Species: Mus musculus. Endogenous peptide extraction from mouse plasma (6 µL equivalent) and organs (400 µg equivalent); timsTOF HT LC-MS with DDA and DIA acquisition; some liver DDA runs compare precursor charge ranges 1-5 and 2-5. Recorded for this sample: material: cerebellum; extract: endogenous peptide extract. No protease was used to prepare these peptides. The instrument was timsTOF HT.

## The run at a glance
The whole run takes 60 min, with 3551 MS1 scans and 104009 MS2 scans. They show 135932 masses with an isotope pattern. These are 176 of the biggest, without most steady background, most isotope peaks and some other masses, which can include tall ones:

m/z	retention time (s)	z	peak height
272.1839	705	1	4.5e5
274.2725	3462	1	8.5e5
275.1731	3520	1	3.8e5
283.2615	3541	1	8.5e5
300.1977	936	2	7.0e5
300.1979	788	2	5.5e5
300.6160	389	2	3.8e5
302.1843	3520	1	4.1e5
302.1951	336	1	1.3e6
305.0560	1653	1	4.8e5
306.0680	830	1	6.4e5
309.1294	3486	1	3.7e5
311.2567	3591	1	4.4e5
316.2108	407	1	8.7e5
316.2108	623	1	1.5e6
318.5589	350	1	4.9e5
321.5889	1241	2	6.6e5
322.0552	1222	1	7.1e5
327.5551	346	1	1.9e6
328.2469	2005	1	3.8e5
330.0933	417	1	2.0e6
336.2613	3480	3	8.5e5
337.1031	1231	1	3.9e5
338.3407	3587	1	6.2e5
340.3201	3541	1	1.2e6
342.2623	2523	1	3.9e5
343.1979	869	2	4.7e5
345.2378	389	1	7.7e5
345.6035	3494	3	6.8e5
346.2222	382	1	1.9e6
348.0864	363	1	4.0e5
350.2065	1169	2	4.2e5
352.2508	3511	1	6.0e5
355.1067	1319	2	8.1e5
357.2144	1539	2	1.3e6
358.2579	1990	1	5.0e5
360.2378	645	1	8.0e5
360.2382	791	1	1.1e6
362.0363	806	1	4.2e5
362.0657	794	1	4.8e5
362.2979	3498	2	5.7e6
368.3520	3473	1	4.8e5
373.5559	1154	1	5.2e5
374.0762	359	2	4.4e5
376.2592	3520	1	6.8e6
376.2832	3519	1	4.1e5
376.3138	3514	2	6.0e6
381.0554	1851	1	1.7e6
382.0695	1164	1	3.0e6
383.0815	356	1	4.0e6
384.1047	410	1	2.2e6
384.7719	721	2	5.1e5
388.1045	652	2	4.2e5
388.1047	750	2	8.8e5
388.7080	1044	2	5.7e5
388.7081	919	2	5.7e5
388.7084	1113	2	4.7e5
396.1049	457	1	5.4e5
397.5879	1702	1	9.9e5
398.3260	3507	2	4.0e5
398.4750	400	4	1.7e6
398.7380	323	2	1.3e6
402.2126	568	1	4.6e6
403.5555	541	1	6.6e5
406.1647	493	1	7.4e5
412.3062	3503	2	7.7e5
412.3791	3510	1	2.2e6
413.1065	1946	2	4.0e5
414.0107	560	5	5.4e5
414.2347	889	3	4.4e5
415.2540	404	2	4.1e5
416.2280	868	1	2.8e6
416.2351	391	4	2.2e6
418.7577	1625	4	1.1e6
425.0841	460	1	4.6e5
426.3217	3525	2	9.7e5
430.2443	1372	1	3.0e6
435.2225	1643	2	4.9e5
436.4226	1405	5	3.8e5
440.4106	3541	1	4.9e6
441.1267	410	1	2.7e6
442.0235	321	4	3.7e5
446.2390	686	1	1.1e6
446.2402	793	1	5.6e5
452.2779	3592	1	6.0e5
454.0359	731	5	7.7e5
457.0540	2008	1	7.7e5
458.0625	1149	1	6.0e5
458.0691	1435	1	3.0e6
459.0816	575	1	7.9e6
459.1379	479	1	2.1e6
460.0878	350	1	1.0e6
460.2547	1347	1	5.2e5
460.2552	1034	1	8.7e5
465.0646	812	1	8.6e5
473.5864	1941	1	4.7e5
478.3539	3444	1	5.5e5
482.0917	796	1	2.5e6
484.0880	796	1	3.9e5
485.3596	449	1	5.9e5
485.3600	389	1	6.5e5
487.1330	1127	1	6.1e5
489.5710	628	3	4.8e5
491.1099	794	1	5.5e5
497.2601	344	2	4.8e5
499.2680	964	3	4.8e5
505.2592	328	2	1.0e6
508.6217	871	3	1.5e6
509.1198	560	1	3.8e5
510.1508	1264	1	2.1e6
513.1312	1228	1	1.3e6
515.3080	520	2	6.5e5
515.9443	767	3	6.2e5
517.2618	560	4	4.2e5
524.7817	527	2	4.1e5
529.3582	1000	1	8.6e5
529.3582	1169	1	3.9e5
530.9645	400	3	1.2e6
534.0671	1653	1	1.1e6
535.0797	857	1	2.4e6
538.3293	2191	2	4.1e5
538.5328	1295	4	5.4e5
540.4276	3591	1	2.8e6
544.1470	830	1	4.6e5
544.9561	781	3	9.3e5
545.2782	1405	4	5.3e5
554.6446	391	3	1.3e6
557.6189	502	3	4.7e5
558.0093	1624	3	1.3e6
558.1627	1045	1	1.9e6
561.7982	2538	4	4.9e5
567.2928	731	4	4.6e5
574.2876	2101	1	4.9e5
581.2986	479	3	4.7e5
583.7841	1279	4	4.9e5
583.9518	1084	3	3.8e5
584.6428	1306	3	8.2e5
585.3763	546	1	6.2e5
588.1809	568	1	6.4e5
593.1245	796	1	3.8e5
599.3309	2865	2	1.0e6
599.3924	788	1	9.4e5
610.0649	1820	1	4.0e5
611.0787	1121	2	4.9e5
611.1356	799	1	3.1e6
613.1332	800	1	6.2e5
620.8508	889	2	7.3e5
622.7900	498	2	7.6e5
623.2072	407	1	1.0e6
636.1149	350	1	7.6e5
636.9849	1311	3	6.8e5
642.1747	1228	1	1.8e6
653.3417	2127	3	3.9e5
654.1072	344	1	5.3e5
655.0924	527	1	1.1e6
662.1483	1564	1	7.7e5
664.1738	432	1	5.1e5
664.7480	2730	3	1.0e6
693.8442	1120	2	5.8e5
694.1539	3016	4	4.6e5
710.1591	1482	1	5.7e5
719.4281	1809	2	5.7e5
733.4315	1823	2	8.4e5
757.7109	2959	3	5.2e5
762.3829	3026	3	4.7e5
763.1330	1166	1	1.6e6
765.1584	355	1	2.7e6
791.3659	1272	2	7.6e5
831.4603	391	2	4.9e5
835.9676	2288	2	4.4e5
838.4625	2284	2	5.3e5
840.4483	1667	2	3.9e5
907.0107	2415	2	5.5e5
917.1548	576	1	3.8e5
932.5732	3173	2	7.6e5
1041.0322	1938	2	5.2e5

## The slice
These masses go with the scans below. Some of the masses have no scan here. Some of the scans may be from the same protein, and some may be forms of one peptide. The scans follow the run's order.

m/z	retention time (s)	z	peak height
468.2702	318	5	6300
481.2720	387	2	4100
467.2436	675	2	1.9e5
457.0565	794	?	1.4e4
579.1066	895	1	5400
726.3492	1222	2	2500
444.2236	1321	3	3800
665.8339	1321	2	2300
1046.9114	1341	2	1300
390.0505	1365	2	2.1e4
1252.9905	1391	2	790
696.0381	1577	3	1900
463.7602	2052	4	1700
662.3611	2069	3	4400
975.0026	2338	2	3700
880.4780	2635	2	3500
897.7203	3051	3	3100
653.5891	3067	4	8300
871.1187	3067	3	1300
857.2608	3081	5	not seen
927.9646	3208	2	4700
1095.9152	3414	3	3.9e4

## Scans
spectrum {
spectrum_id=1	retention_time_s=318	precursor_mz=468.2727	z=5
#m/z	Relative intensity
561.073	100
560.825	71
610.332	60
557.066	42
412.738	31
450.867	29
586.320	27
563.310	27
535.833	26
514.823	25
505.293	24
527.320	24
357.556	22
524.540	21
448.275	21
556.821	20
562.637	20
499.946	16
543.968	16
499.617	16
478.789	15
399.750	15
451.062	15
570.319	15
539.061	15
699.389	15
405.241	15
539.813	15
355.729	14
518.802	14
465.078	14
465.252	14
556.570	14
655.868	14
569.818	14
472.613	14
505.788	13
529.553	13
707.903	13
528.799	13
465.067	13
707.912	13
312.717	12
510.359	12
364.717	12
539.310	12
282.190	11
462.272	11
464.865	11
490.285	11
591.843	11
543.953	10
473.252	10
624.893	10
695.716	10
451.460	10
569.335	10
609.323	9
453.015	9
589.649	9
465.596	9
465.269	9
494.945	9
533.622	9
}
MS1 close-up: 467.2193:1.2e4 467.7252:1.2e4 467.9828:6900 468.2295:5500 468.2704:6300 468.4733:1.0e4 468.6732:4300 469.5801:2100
Annotated peaks:
- y9++, 535.833
- y9+++, 357.556
- y12++, 707.903
- y13+++, 505.293
- y15+++, 562.637
- y16+++, 586.320
- b4, 510.359
- b8++, 412.738
- b9++, 462.272
- b10++, 505.788
- b11++, 569.818
- y8-NH3++, 478.789
- y9-NH3++, 527.320
- y10-NH3++, 591.843
- y11-NH3++, 655.868
- y12-NH3++, 699.389
- b5-H2O++, 282.190
- b11-H2O++, 560.825
- precursor-NH3^5, 464.865
- precursor-NH3^5 iso1, 465.067
- precursor-NH3^5 iso2, 465.269
- b11++ iso1, 570.319
Leading candidate: PKRKAAGDVSQEPKRRSARLS, probability 0.90
Source protein: High mobility group nucleosome-binding domain-containing protein 5 (Hmgn5, Q9JL35)

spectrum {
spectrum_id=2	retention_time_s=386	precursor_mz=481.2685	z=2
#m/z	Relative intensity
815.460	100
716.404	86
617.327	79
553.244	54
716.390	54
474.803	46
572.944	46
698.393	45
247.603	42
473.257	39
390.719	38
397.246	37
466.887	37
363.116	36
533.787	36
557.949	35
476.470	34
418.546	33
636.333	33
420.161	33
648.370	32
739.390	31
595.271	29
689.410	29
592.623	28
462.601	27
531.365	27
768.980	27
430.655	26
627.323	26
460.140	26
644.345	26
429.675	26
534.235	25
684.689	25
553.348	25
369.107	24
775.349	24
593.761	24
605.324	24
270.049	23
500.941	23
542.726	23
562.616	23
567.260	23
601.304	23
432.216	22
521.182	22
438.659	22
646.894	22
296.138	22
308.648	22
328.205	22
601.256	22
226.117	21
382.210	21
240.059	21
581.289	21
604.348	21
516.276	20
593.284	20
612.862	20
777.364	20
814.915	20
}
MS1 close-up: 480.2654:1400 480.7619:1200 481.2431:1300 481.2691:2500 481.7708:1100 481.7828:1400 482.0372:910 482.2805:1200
Annotated peaks:
- b7, 617.327
- b8, 716.390
- b9, 815.460
- b3-H2O, 226.117
- b8-H2O, 698.393
Leading candidate: VGSKTSGVVQ, probability 0.40
Source protein: Beta-synuclein (Sncb, Q91ZZ3), if the peptide is right

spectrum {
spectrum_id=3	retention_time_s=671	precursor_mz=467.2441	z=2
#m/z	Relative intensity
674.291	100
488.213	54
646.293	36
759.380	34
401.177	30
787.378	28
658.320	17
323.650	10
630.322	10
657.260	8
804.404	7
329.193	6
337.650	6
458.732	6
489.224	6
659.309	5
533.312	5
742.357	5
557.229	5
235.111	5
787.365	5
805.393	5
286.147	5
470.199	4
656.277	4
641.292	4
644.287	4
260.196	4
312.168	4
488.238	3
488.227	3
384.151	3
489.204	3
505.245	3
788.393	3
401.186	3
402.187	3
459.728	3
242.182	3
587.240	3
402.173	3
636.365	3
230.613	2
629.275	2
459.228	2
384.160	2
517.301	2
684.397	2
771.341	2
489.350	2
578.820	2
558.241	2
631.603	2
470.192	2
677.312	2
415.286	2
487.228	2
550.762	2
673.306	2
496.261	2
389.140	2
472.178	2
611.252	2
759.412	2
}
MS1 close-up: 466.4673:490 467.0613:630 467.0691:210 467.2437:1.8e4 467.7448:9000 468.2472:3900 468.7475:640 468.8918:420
Annotated peaks:
- y2, 260.196
- y4, 533.312
- b2, 286.147
- b3, 401.177
- b4, 488.213
- b5, 674.291
- b5++, 337.650
- b6, 787.378
- y5-H2O, 630.322
- y6-H2O, 759.380
- b3-NH3, 384.151
- b4-H2O, 470.199
- b5-H2O, 656.277
- b5-NH3, 657.260
- a5, 646.293
- precursor-NH3++, 458.732
Leading candidate: REDSWLK, probability 0.70

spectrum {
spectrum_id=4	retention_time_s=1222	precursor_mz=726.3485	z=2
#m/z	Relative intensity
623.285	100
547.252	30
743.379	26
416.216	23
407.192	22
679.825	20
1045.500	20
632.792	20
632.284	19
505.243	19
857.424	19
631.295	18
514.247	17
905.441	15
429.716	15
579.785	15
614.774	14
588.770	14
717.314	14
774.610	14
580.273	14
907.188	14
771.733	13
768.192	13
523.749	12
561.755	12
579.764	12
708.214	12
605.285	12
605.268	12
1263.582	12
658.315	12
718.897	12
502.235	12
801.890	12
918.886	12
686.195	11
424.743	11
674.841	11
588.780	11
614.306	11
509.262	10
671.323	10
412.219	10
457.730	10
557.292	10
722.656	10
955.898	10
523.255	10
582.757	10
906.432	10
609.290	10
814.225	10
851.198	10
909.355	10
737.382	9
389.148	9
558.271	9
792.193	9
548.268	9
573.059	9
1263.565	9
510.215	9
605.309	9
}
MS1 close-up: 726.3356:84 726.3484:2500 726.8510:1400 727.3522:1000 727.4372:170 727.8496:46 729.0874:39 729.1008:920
Annotated peaks:
- y4, 407.192
- y9, 905.441
- b5, 547.252
- b7, 743.379
- b8, 857.424
- b10, 1045.500
- b10++, 523.255
- b11++, 588.770
- b12, 1263.565
- b12++, 632.284
- b10-H2O++, 514.247
- b11-H2O++, 579.764
- b12-H2O++, 623.285
- b13-H2O++, 679.825
- int TPVN, 412.219
- int KGET, 416.216
- b12++ iso1, 632.792
Leading candidate: MKGETPVNSTMSIG, probability 0.90
Source protein: Guanine nucleotide-binding protein G(I)/G(S)/G(O) subunit gamma-3 (Gng3, P63216)

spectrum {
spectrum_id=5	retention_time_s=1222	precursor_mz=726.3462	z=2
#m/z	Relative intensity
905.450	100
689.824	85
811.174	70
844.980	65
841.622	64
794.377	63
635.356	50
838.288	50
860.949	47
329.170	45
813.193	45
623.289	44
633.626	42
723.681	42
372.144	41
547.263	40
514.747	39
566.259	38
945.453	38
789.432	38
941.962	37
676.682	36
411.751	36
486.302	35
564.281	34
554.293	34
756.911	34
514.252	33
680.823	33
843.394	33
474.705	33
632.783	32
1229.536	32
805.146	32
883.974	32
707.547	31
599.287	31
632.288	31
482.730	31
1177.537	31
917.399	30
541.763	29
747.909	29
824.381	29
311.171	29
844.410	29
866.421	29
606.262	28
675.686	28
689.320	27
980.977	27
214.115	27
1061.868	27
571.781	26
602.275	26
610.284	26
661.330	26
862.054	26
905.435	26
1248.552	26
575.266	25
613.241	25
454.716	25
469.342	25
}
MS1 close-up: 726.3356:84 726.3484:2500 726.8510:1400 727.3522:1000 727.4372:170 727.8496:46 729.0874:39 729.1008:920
Same precursor as scan 4 and at about the same time. Shared peaks include that scan's b5, b12++ and y9.
Annotated peaks:
- y9, 905.435
- b5, 547.263
- b12++, 632.288
- b10-H2O++, 514.252
- b10-NH3++, 514.747
- b12-H2O++, 623.289
Leading candidate: MKGETPVNSTMSIG, probability 0.60
Source protein: Guanine nucleotide-binding protein G(I)/G(S)/G(O) subunit gamma-3 (Gng3, P63216), if the peptide is right

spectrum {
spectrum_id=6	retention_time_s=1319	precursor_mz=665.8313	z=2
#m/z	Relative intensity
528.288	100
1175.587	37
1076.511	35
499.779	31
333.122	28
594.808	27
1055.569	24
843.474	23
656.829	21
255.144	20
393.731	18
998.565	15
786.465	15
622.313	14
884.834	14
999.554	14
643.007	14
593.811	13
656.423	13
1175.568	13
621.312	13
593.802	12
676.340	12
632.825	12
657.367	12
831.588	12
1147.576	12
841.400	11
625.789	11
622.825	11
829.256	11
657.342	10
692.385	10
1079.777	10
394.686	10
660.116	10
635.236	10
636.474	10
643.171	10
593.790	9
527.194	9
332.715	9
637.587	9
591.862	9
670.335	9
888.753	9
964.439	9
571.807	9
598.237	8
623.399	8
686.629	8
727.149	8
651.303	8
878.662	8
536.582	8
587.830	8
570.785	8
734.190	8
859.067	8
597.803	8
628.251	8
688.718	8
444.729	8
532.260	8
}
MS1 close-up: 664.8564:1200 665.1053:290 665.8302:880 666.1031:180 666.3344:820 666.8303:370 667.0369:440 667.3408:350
Annotated peaks:
- y2, 255.144
- y5, 623.399
- y6, 786.465
- y6++, 393.731
- y8++, 499.779
- y9, 1055.569
- y9++, 528.288
- y10++, 593.802
- y11++, 622.313
- b4, 333.122
- b10, 1076.511
- b11, 1175.587
- b6-H2O, 527.194
- precursor-H2O++, 656.829
Leading candidate: SGMGPDYRVLVH, probability 0.99
Source protein: Proteasome subunit alpha type-2 (Psma2, P49722)

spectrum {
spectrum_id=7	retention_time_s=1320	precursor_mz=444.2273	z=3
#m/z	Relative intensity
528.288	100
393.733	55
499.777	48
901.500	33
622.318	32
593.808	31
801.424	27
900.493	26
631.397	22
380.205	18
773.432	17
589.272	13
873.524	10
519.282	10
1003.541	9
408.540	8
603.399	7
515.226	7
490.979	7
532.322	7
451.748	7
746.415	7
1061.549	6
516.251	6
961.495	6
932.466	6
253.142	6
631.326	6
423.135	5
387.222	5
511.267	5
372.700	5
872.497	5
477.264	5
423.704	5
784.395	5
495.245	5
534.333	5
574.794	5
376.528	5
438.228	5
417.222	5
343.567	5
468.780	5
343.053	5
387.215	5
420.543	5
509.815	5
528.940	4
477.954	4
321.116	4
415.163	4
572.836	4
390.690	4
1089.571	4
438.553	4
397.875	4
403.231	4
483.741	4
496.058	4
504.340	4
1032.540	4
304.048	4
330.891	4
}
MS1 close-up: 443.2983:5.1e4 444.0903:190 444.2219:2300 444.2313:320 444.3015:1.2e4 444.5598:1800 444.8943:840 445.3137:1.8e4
Same neutral mass as scan 6, in a different charge state and at about the same time. Shared peaks include scan 6's y6++, y8++, y9++, y10++ and y11++.
Annotated peaks:
- y6++, 393.733
- y7, 901.500
- y8++, 499.777
- y9++, 528.288
- y10++, 593.808
- y11++, 622.318
- y9-H2O++, 519.282
- precursor-NH3+++, 438.553
- int YRVL, 532.322
- int PDYRV, 631.326
Leading candidate: SGMGPDYRVLVH, probability 0.99
Source protein: Proteasome subunit alpha type-2 (Psma2, P49722)

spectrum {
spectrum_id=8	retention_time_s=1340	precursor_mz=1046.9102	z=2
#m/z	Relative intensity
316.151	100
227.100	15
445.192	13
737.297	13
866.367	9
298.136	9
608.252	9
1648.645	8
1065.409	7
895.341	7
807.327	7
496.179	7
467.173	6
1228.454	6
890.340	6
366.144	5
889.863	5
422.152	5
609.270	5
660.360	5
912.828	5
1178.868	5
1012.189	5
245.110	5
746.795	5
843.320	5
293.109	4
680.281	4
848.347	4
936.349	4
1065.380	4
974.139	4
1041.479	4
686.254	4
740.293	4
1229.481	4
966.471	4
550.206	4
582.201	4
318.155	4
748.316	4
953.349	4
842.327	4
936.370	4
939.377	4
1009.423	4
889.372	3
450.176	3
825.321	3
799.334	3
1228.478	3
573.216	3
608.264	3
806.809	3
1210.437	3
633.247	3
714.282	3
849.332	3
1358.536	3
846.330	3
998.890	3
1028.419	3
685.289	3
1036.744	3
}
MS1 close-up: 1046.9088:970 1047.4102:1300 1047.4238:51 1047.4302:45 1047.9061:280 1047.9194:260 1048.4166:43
Annotated peaks:
- y3, 316.151
- y4, 445.192
- y5, 608.252
- y6, 737.297
- y8, 1028.419
- b5, 582.201
- b7, 807.327
- b8, 936.349
- b9, 1065.409
- b10, 1228.454
- b13, 1648.645
- y3-H2O, 298.136
- y7-NH3, 848.347
- b10-H2O, 1210.437
- int EP, 227.100
- int EEY, 422.152
Leading candidate: SYEDSPQEEYQEYEPEA, probability 0.99
Source protein: Beta-synuclein (Sncb, Q91ZZ3)

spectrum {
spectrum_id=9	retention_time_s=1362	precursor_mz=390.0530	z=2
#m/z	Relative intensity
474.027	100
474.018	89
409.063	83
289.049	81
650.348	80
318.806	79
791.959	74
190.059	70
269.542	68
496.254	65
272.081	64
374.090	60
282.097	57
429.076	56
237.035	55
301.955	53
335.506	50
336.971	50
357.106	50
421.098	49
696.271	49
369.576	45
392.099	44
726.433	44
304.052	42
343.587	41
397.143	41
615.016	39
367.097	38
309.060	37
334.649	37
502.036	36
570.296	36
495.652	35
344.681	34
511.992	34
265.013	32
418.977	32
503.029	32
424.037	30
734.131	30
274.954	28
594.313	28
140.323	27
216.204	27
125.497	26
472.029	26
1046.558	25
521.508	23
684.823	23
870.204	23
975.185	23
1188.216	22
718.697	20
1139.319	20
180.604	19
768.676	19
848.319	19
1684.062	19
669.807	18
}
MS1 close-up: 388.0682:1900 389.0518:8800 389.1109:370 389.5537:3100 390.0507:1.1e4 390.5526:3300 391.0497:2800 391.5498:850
Annotated peaks: -
Leading candidate: no reliable match

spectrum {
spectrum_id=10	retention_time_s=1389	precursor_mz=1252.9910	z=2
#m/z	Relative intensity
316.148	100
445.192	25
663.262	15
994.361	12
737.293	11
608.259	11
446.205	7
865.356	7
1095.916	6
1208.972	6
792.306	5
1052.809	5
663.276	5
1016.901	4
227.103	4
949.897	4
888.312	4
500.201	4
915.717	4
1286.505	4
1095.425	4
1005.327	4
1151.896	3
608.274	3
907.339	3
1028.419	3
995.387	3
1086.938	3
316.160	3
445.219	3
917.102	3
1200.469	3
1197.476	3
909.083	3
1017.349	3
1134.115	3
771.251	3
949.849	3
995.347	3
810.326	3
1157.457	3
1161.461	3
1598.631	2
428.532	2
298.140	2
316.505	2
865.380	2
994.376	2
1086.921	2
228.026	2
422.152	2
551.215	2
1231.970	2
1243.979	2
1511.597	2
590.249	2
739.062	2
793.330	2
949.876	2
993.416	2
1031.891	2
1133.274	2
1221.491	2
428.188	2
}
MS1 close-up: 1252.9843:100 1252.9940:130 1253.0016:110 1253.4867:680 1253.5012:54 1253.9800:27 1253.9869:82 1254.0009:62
Compared with scan 8, this peptide measures about 412.16 Da heavier. The peaks in common include that scan's y3, y4, y5, y6 and y8. Moved by the same mass: scan 8's b5 to 994.361 (b9 here).
Annotated peaks:
- y3, 316.148
- y4, 445.192
- y5, 608.259
- y6, 737.293
- y7, 865.356
- y8, 1028.419
- y9, 1157.457
- y10, 1286.505
- y12, 1511.597
- y13, 1598.631
- b2, 227.103
- b5, 500.201
- b6, 663.262
- b7, 792.306
- b8, 907.339
- b9, 994.361
- y3-H2O, 298.140
- y5-H2O, 590.249
- precursor-H2O++, 1243.979
- int EEY, 422.152
Leading candidate: PEGESYEDSPQEEYQEYEPEA, probability 0.99
Source protein: Beta-synuclein (Sncb, Q91ZZ3)

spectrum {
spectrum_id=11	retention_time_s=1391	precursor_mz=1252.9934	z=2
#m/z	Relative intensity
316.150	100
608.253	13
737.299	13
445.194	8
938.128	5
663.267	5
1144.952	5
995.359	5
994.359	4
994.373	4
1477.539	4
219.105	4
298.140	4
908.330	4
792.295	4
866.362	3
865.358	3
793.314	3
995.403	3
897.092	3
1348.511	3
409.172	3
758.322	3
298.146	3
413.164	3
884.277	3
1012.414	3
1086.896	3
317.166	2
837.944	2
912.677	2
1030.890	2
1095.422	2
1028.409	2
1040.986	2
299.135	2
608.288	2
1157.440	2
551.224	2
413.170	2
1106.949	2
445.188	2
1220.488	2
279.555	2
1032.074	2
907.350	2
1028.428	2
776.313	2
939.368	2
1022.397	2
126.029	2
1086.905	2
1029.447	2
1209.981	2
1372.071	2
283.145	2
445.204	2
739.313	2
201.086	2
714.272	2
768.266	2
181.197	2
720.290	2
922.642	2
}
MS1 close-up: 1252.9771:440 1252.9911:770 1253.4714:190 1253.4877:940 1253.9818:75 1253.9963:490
Same precursor as scan 10 and at about the same time. The peaks in common include that scan's b7, b9, y3, y4, y5, y6, y7 and y8.
Annotated peaks:
- y3, 316.150
- y4, 445.194
- y5, 608.253
- y6, 737.299
- y7, 865.358
- y8, 1028.428
- b4, 413.164
- b6, 663.267
- b7, 792.295
- b9, 994.359
- b12, 1348.511
- b13, 1477.539
- y2-H2O, 201.086
- y3-H2O, 298.140
- y7 iso1, 866.362
- b9 iso1, 995.359
Leading candidate: PEGESYEDSPQEEYQEYEPEA, probability 0.99
Source protein: Beta-synuclein (Sncb, Q91ZZ3)

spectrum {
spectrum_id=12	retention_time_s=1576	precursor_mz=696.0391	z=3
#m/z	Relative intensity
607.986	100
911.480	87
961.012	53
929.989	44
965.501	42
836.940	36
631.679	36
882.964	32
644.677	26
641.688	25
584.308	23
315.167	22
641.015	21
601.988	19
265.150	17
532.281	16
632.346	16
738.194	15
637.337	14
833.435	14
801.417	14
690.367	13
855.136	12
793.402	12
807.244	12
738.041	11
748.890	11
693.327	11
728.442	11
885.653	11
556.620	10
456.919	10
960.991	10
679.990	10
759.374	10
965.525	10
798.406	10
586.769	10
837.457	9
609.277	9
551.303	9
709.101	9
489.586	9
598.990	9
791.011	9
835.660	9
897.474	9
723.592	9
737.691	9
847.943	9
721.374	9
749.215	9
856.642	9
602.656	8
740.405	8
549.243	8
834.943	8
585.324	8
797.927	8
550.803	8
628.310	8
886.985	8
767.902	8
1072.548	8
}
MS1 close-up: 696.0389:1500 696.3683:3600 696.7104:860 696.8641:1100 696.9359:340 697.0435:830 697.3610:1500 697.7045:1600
Annotated peaks:
- y2, 265.150
- y15++, 801.417
- y16++, 836.940
- y18++, 929.989
- y19++, 965.501
- b4, 315.167
- b11++, 550.803
- b19++, 911.480
- b20++, 961.012
- precursor-NH3+++, 690.367
- b11++ iso1, 551.303
Leading candidate: GVASVAEKTKEQASHLGGAVF, probability 0.90
Source protein: Beta-synuclein (Sncb, Q91ZZ3)

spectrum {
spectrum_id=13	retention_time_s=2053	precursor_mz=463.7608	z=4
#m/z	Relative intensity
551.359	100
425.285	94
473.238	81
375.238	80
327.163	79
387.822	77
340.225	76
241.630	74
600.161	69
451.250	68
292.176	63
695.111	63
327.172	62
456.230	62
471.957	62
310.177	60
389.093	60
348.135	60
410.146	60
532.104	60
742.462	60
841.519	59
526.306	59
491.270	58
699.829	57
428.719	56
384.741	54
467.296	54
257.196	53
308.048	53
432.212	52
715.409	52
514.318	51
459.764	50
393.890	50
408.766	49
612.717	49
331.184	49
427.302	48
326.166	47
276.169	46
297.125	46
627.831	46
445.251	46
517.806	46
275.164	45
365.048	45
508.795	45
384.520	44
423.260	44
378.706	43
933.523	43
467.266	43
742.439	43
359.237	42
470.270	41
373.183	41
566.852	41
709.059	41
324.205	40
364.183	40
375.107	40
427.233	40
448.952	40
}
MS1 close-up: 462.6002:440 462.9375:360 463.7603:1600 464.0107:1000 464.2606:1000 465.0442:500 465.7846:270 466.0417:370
Annotated peaks:
- y2, 310.177
- y3, 423.260
- y4, 551.359
- y5++, 340.225
- y7++, 425.285
- y9++, 526.306
- b3, 326.166
- b4, 473.238
- y9-NH3++, 517.806
Leading candidate: PEVFQTVSDGLKKLYK, probability 0.99
Source protein: EH domain-containing protein 3 (Ehd3, Q9QXY6)

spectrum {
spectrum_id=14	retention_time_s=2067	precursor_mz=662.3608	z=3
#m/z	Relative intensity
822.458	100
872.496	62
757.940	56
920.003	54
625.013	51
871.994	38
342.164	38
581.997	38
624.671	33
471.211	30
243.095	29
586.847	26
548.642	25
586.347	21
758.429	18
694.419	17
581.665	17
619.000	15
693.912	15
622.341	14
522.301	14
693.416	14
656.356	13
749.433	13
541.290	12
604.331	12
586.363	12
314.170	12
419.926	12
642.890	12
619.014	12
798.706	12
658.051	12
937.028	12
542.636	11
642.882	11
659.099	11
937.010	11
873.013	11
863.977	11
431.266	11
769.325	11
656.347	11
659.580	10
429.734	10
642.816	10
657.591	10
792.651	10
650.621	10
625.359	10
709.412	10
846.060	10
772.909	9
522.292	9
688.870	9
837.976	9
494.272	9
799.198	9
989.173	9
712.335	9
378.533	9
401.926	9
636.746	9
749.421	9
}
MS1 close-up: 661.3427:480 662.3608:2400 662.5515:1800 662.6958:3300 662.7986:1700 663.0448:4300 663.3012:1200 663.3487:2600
Annotated peaks:
- y4, 431.266
- y9++, 522.301
- y10++, 586.347
- y11++, 642.890
- y12++, 693.416
- y13++, 757.940
- y14++, 822.458
- y14+++, 548.642
- y15++, 871.994
- y15+++, 581.665
- b2, 243.095
- b3, 342.164
- b4, 471.211
- b16++, 920.003
- y13-NH3++, 749.421
- b9-NH3++, 541.290
- a3, 314.170
- precursor-H2O+++, 656.356
- y10++ iso1, 586.847
- y12++ iso1, 693.912
- y12++ iso2, 694.419
- y15++ iso1, 872.496
Leading candidate: (ac)-AEVEETLKRLQSQKGVQ, probability 0.99
Source protein: Dynein light chain roadblock-type 1 (Dynlrb1, P62627)

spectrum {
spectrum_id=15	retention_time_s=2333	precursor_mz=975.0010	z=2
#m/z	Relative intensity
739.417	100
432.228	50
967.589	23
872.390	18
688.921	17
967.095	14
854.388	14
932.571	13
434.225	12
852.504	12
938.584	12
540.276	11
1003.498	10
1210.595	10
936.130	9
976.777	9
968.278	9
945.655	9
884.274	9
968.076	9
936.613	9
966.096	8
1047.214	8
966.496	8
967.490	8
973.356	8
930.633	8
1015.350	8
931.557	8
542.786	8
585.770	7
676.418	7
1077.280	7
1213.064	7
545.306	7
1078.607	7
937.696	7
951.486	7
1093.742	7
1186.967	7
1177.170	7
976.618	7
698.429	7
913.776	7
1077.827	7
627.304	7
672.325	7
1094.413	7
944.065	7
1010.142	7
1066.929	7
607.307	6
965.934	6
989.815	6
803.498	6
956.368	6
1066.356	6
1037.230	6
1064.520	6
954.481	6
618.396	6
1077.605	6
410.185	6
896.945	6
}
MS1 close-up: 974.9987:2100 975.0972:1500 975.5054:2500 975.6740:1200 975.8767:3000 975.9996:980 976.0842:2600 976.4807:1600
Annotated peaks:
- y4, 432.228
- y5, 545.306
- y7, 739.417
- y8, 852.504
- y11, 1077.605
- b6, 540.276
- b7, 627.304
- b10, 872.390
- b14, 1210.595
- b10-H2O, 854.388
- precursor-NH3++, 966.496
- y11 iso1, 1078.607
Leading candidate: GPNTGLSGGMPGALPPLPGKM, probability 0.90
Source protein: Mitochondrial import receptor subunit TOM22 homolog (Tomm22, Q9CPQ3)

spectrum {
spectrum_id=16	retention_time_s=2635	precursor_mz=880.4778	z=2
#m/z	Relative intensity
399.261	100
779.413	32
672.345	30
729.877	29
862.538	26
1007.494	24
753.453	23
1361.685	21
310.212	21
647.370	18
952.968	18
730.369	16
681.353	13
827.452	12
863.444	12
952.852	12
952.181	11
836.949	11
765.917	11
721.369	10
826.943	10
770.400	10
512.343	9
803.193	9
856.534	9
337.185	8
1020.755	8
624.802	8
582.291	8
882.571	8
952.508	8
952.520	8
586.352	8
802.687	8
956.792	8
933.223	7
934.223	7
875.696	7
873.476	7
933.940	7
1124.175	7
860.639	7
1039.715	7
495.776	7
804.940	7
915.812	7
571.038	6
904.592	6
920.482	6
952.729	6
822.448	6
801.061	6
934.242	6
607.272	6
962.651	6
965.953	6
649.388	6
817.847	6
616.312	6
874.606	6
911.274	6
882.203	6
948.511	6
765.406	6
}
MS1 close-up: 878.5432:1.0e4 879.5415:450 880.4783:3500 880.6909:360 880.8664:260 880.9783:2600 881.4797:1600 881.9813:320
Annotated peaks:
- y4, 399.261
- y5, 512.343
- y8, 753.453
- b5, 647.370
- b7, 863.444
- b8, 920.482
- b9, 1007.494
- b12++, 624.802
- b13, 1361.685
- b13++, 681.353
- b14++, 729.877
- b15++, 779.413
- b13-H2O++, 672.345
- b14-NH3++, 721.369
- b15-H2O++, 770.400
- b16-H2O++, 826.943
- b16-NH3++, 827.452
- int LPV, 310.212
Leading candidate: MRLFVSEGSPGSLPVLA, probability 0.99
Source protein: Methionine--tRNA ligase, cytoplasmic (Mars1, Q68FL6)

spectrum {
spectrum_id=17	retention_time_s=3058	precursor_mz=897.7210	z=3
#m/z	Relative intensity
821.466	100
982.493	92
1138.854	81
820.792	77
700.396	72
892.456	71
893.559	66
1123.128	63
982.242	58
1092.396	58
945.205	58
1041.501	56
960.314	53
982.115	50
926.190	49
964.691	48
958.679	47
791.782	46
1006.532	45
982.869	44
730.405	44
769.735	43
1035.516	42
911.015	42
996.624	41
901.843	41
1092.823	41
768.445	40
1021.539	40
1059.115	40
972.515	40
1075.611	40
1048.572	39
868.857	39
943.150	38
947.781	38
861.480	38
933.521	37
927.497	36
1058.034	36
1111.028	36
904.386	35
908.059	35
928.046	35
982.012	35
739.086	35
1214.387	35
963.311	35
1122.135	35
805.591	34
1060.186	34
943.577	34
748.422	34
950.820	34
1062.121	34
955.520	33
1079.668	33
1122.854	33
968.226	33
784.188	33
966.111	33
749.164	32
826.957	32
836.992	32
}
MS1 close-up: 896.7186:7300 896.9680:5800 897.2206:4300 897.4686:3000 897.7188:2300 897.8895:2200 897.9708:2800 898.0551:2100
Annotated peaks: -
Leading candidate: no confident match

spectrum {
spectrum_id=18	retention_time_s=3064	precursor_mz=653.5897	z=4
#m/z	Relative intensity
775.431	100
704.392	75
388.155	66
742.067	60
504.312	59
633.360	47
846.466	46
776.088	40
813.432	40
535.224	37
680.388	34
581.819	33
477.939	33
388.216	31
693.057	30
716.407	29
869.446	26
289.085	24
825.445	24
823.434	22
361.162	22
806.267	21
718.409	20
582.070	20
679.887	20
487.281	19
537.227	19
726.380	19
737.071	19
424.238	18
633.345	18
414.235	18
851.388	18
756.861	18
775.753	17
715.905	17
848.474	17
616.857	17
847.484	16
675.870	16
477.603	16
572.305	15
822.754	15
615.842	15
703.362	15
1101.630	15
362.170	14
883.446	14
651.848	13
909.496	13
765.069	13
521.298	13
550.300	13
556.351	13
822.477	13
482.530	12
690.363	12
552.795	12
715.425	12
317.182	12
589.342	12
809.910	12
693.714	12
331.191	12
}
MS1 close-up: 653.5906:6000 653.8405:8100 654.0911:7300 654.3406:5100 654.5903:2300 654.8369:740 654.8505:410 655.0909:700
Annotated peaks:
- y4, 504.312
- y5, 633.360
- y5++, 317.182
- y6, 704.392
- y7, 775.431
- y7++, 388.216
- y8, 846.466
- y11, 1101.630
- y12++, 615.842
- y13++, 679.887
- y18++, 909.496
- y21+++, 742.067
- y23+++, 813.432
- b2, 289.085
- b3, 388.155
- b4, 535.224
- b7, 851.388
- b16++, 883.446
- y4-NH3, 487.281
- int DVF, 362.170
- int KEGV, 414.235
Leading candidate: (ac)-MDVFMKGLSMAKEGVVAAAEKTKQ, probability 0.99
Source protein: Beta-synuclein (Sncb, Q91ZZ3)

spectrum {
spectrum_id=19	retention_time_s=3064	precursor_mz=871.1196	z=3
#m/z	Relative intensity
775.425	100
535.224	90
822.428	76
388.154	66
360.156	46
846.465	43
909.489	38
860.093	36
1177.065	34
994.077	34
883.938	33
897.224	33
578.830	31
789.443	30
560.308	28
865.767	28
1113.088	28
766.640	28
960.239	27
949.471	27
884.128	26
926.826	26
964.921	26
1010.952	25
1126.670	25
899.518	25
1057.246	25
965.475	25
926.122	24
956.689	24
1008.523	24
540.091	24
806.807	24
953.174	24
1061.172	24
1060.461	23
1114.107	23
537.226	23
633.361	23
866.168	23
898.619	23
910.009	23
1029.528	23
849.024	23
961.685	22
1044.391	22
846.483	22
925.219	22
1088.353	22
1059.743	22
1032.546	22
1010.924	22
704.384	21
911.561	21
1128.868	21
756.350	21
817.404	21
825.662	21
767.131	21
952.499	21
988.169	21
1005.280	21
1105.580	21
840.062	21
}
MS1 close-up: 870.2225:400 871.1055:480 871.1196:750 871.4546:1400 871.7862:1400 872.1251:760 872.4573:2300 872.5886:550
Same neutral mass as scan 18, in a different charge state and at about the same time. Recurring here: that scan's b3, b4, y5, y6, y7, y8 and y18++.
Annotated peaks:
- y5, 633.361
- y6, 704.384
- y7, 775.425
- y8, 846.465
- y18++, 909.489
- b3, 388.154
- b4, 535.224
- a3, 360.156
Leading candidate: (ac)-MDVFMKGLSMAKEGVVAAAEKTKQ, probability 0.90
Source protein: Beta-synuclein (Sncb, Q91ZZ3)

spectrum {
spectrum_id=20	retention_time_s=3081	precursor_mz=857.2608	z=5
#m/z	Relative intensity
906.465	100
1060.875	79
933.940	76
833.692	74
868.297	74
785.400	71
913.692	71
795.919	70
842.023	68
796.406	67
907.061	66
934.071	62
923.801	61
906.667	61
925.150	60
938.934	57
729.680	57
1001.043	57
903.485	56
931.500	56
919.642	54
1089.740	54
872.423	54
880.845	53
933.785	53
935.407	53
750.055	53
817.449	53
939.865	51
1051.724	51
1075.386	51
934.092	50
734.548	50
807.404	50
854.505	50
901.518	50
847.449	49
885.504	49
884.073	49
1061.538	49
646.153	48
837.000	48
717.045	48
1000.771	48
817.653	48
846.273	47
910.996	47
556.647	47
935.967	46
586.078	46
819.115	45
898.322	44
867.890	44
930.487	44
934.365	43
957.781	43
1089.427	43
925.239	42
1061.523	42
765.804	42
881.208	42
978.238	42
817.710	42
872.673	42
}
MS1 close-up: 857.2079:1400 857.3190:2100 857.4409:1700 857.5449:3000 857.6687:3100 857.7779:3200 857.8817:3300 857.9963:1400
Annotated peaks: -
Leading candidate: unknown

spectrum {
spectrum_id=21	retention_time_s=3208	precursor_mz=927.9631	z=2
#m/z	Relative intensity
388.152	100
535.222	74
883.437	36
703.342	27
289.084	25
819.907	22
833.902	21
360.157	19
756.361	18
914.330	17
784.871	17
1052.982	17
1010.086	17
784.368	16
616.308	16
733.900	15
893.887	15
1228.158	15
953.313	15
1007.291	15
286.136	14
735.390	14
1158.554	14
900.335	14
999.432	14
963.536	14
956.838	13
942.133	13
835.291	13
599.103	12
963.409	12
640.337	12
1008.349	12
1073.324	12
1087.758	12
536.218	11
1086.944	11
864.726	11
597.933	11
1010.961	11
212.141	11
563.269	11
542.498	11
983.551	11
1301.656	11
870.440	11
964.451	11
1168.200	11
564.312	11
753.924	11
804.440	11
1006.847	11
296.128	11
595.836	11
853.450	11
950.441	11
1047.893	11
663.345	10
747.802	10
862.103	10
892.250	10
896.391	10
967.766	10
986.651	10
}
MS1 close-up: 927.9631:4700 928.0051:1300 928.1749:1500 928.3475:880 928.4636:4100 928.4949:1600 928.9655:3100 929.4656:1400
Compared with scan 18, the neutral mass is about 756.42 Da lighter. Shared peaks include scan 18's b2, b3, b4 and b16++.
Annotated peaks:
- b2, 289.084
- b3, 388.152
- b4, 535.222
- b8, 964.451
- b14++, 784.368
- b15++, 833.902
- b16++, 883.437
- a3, 360.157
- b14++ iso1, 784.871
Leading candidate: (ac)-MDVFMKGLSMAKEGVVA, probability 0.99
Source protein: Beta-synuclein (Sncb, Q91ZZ3)

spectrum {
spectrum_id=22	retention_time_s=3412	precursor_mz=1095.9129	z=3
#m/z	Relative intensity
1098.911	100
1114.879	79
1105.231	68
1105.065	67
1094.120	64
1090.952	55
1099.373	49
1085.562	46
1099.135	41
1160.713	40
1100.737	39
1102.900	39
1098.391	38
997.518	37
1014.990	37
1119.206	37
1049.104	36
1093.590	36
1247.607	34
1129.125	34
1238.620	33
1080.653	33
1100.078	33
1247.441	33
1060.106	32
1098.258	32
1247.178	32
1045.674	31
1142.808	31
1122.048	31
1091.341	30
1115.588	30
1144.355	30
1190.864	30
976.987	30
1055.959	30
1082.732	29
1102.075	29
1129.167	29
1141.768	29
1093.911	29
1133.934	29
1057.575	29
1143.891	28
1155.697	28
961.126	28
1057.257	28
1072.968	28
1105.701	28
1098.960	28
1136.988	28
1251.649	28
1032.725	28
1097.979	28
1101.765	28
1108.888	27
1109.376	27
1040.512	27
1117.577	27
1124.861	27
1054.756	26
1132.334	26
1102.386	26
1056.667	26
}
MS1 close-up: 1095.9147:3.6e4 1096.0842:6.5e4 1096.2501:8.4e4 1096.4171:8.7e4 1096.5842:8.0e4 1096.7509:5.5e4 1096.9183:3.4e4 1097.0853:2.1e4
Annotated peaks: -
Leading candidate: no reliable match

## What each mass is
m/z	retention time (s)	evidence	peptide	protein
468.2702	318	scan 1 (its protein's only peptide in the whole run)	PKRKAAGDVSQEPKRRSARLS	Hmgn5 (rests on one peptide)
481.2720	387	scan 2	VGSKTSGVVQ (only a guess)	Sncb, if the peptide is right
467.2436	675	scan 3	REDSWLK (uncertain)	-
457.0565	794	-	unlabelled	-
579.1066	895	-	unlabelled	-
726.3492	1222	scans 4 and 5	MKGETPVNSTMSIG	Gng3
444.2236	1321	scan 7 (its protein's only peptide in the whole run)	SGMGPDYRVLVH	Psma2 (rests on one peptide)
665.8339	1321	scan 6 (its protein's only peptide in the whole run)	SGMGPDYRVLVH	Psma2 (rests on one peptide)
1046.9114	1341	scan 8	SYEDSPQEEYQEYEPEA	Sncb
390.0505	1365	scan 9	unlabelled	-
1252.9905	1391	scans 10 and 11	PEGESYEDSPQEEYQEYEPEA	Sncb
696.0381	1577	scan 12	GVASVAEKTKEQASHLGGAVF	Sncb
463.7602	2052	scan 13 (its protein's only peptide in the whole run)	PEVFQTVSDGLKKLYK	Ehd3 (rests on one peptide)
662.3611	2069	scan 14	(ac)-AEVEETLKRLQSQKGVQ	Dynlrb1
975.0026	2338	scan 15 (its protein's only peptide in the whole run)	GPNTGLSGGMPGALPPLPGKM	Tomm22 (rests on one peptide)
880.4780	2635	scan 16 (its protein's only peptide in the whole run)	MRLFVSEGSPGSLPVLA	Mars1 (rests on one peptide)
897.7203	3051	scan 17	unlabelled	-
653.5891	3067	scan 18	(ac)-MDVFMKGLSMAKEGVVAAAEKTKQ	Sncb
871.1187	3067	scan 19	(ac)-MDVFMKGLSMAKEGVVAAAEKTKQ	Sncb
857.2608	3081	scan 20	unlabelled	-
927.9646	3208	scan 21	(ac)-MDVFMKGLSMAKEGVVA	Sncb
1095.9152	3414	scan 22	unlabelled	-

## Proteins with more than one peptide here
- Scans 8, 10, 11, 12, 18, 19 and 21: 5 peptides of Beta-synuclein (Sncb, Q91ZZ3). These scans cover residues 1-24, 50-70 and 113-133 of its 133 residues. Scan 2 may belong here too.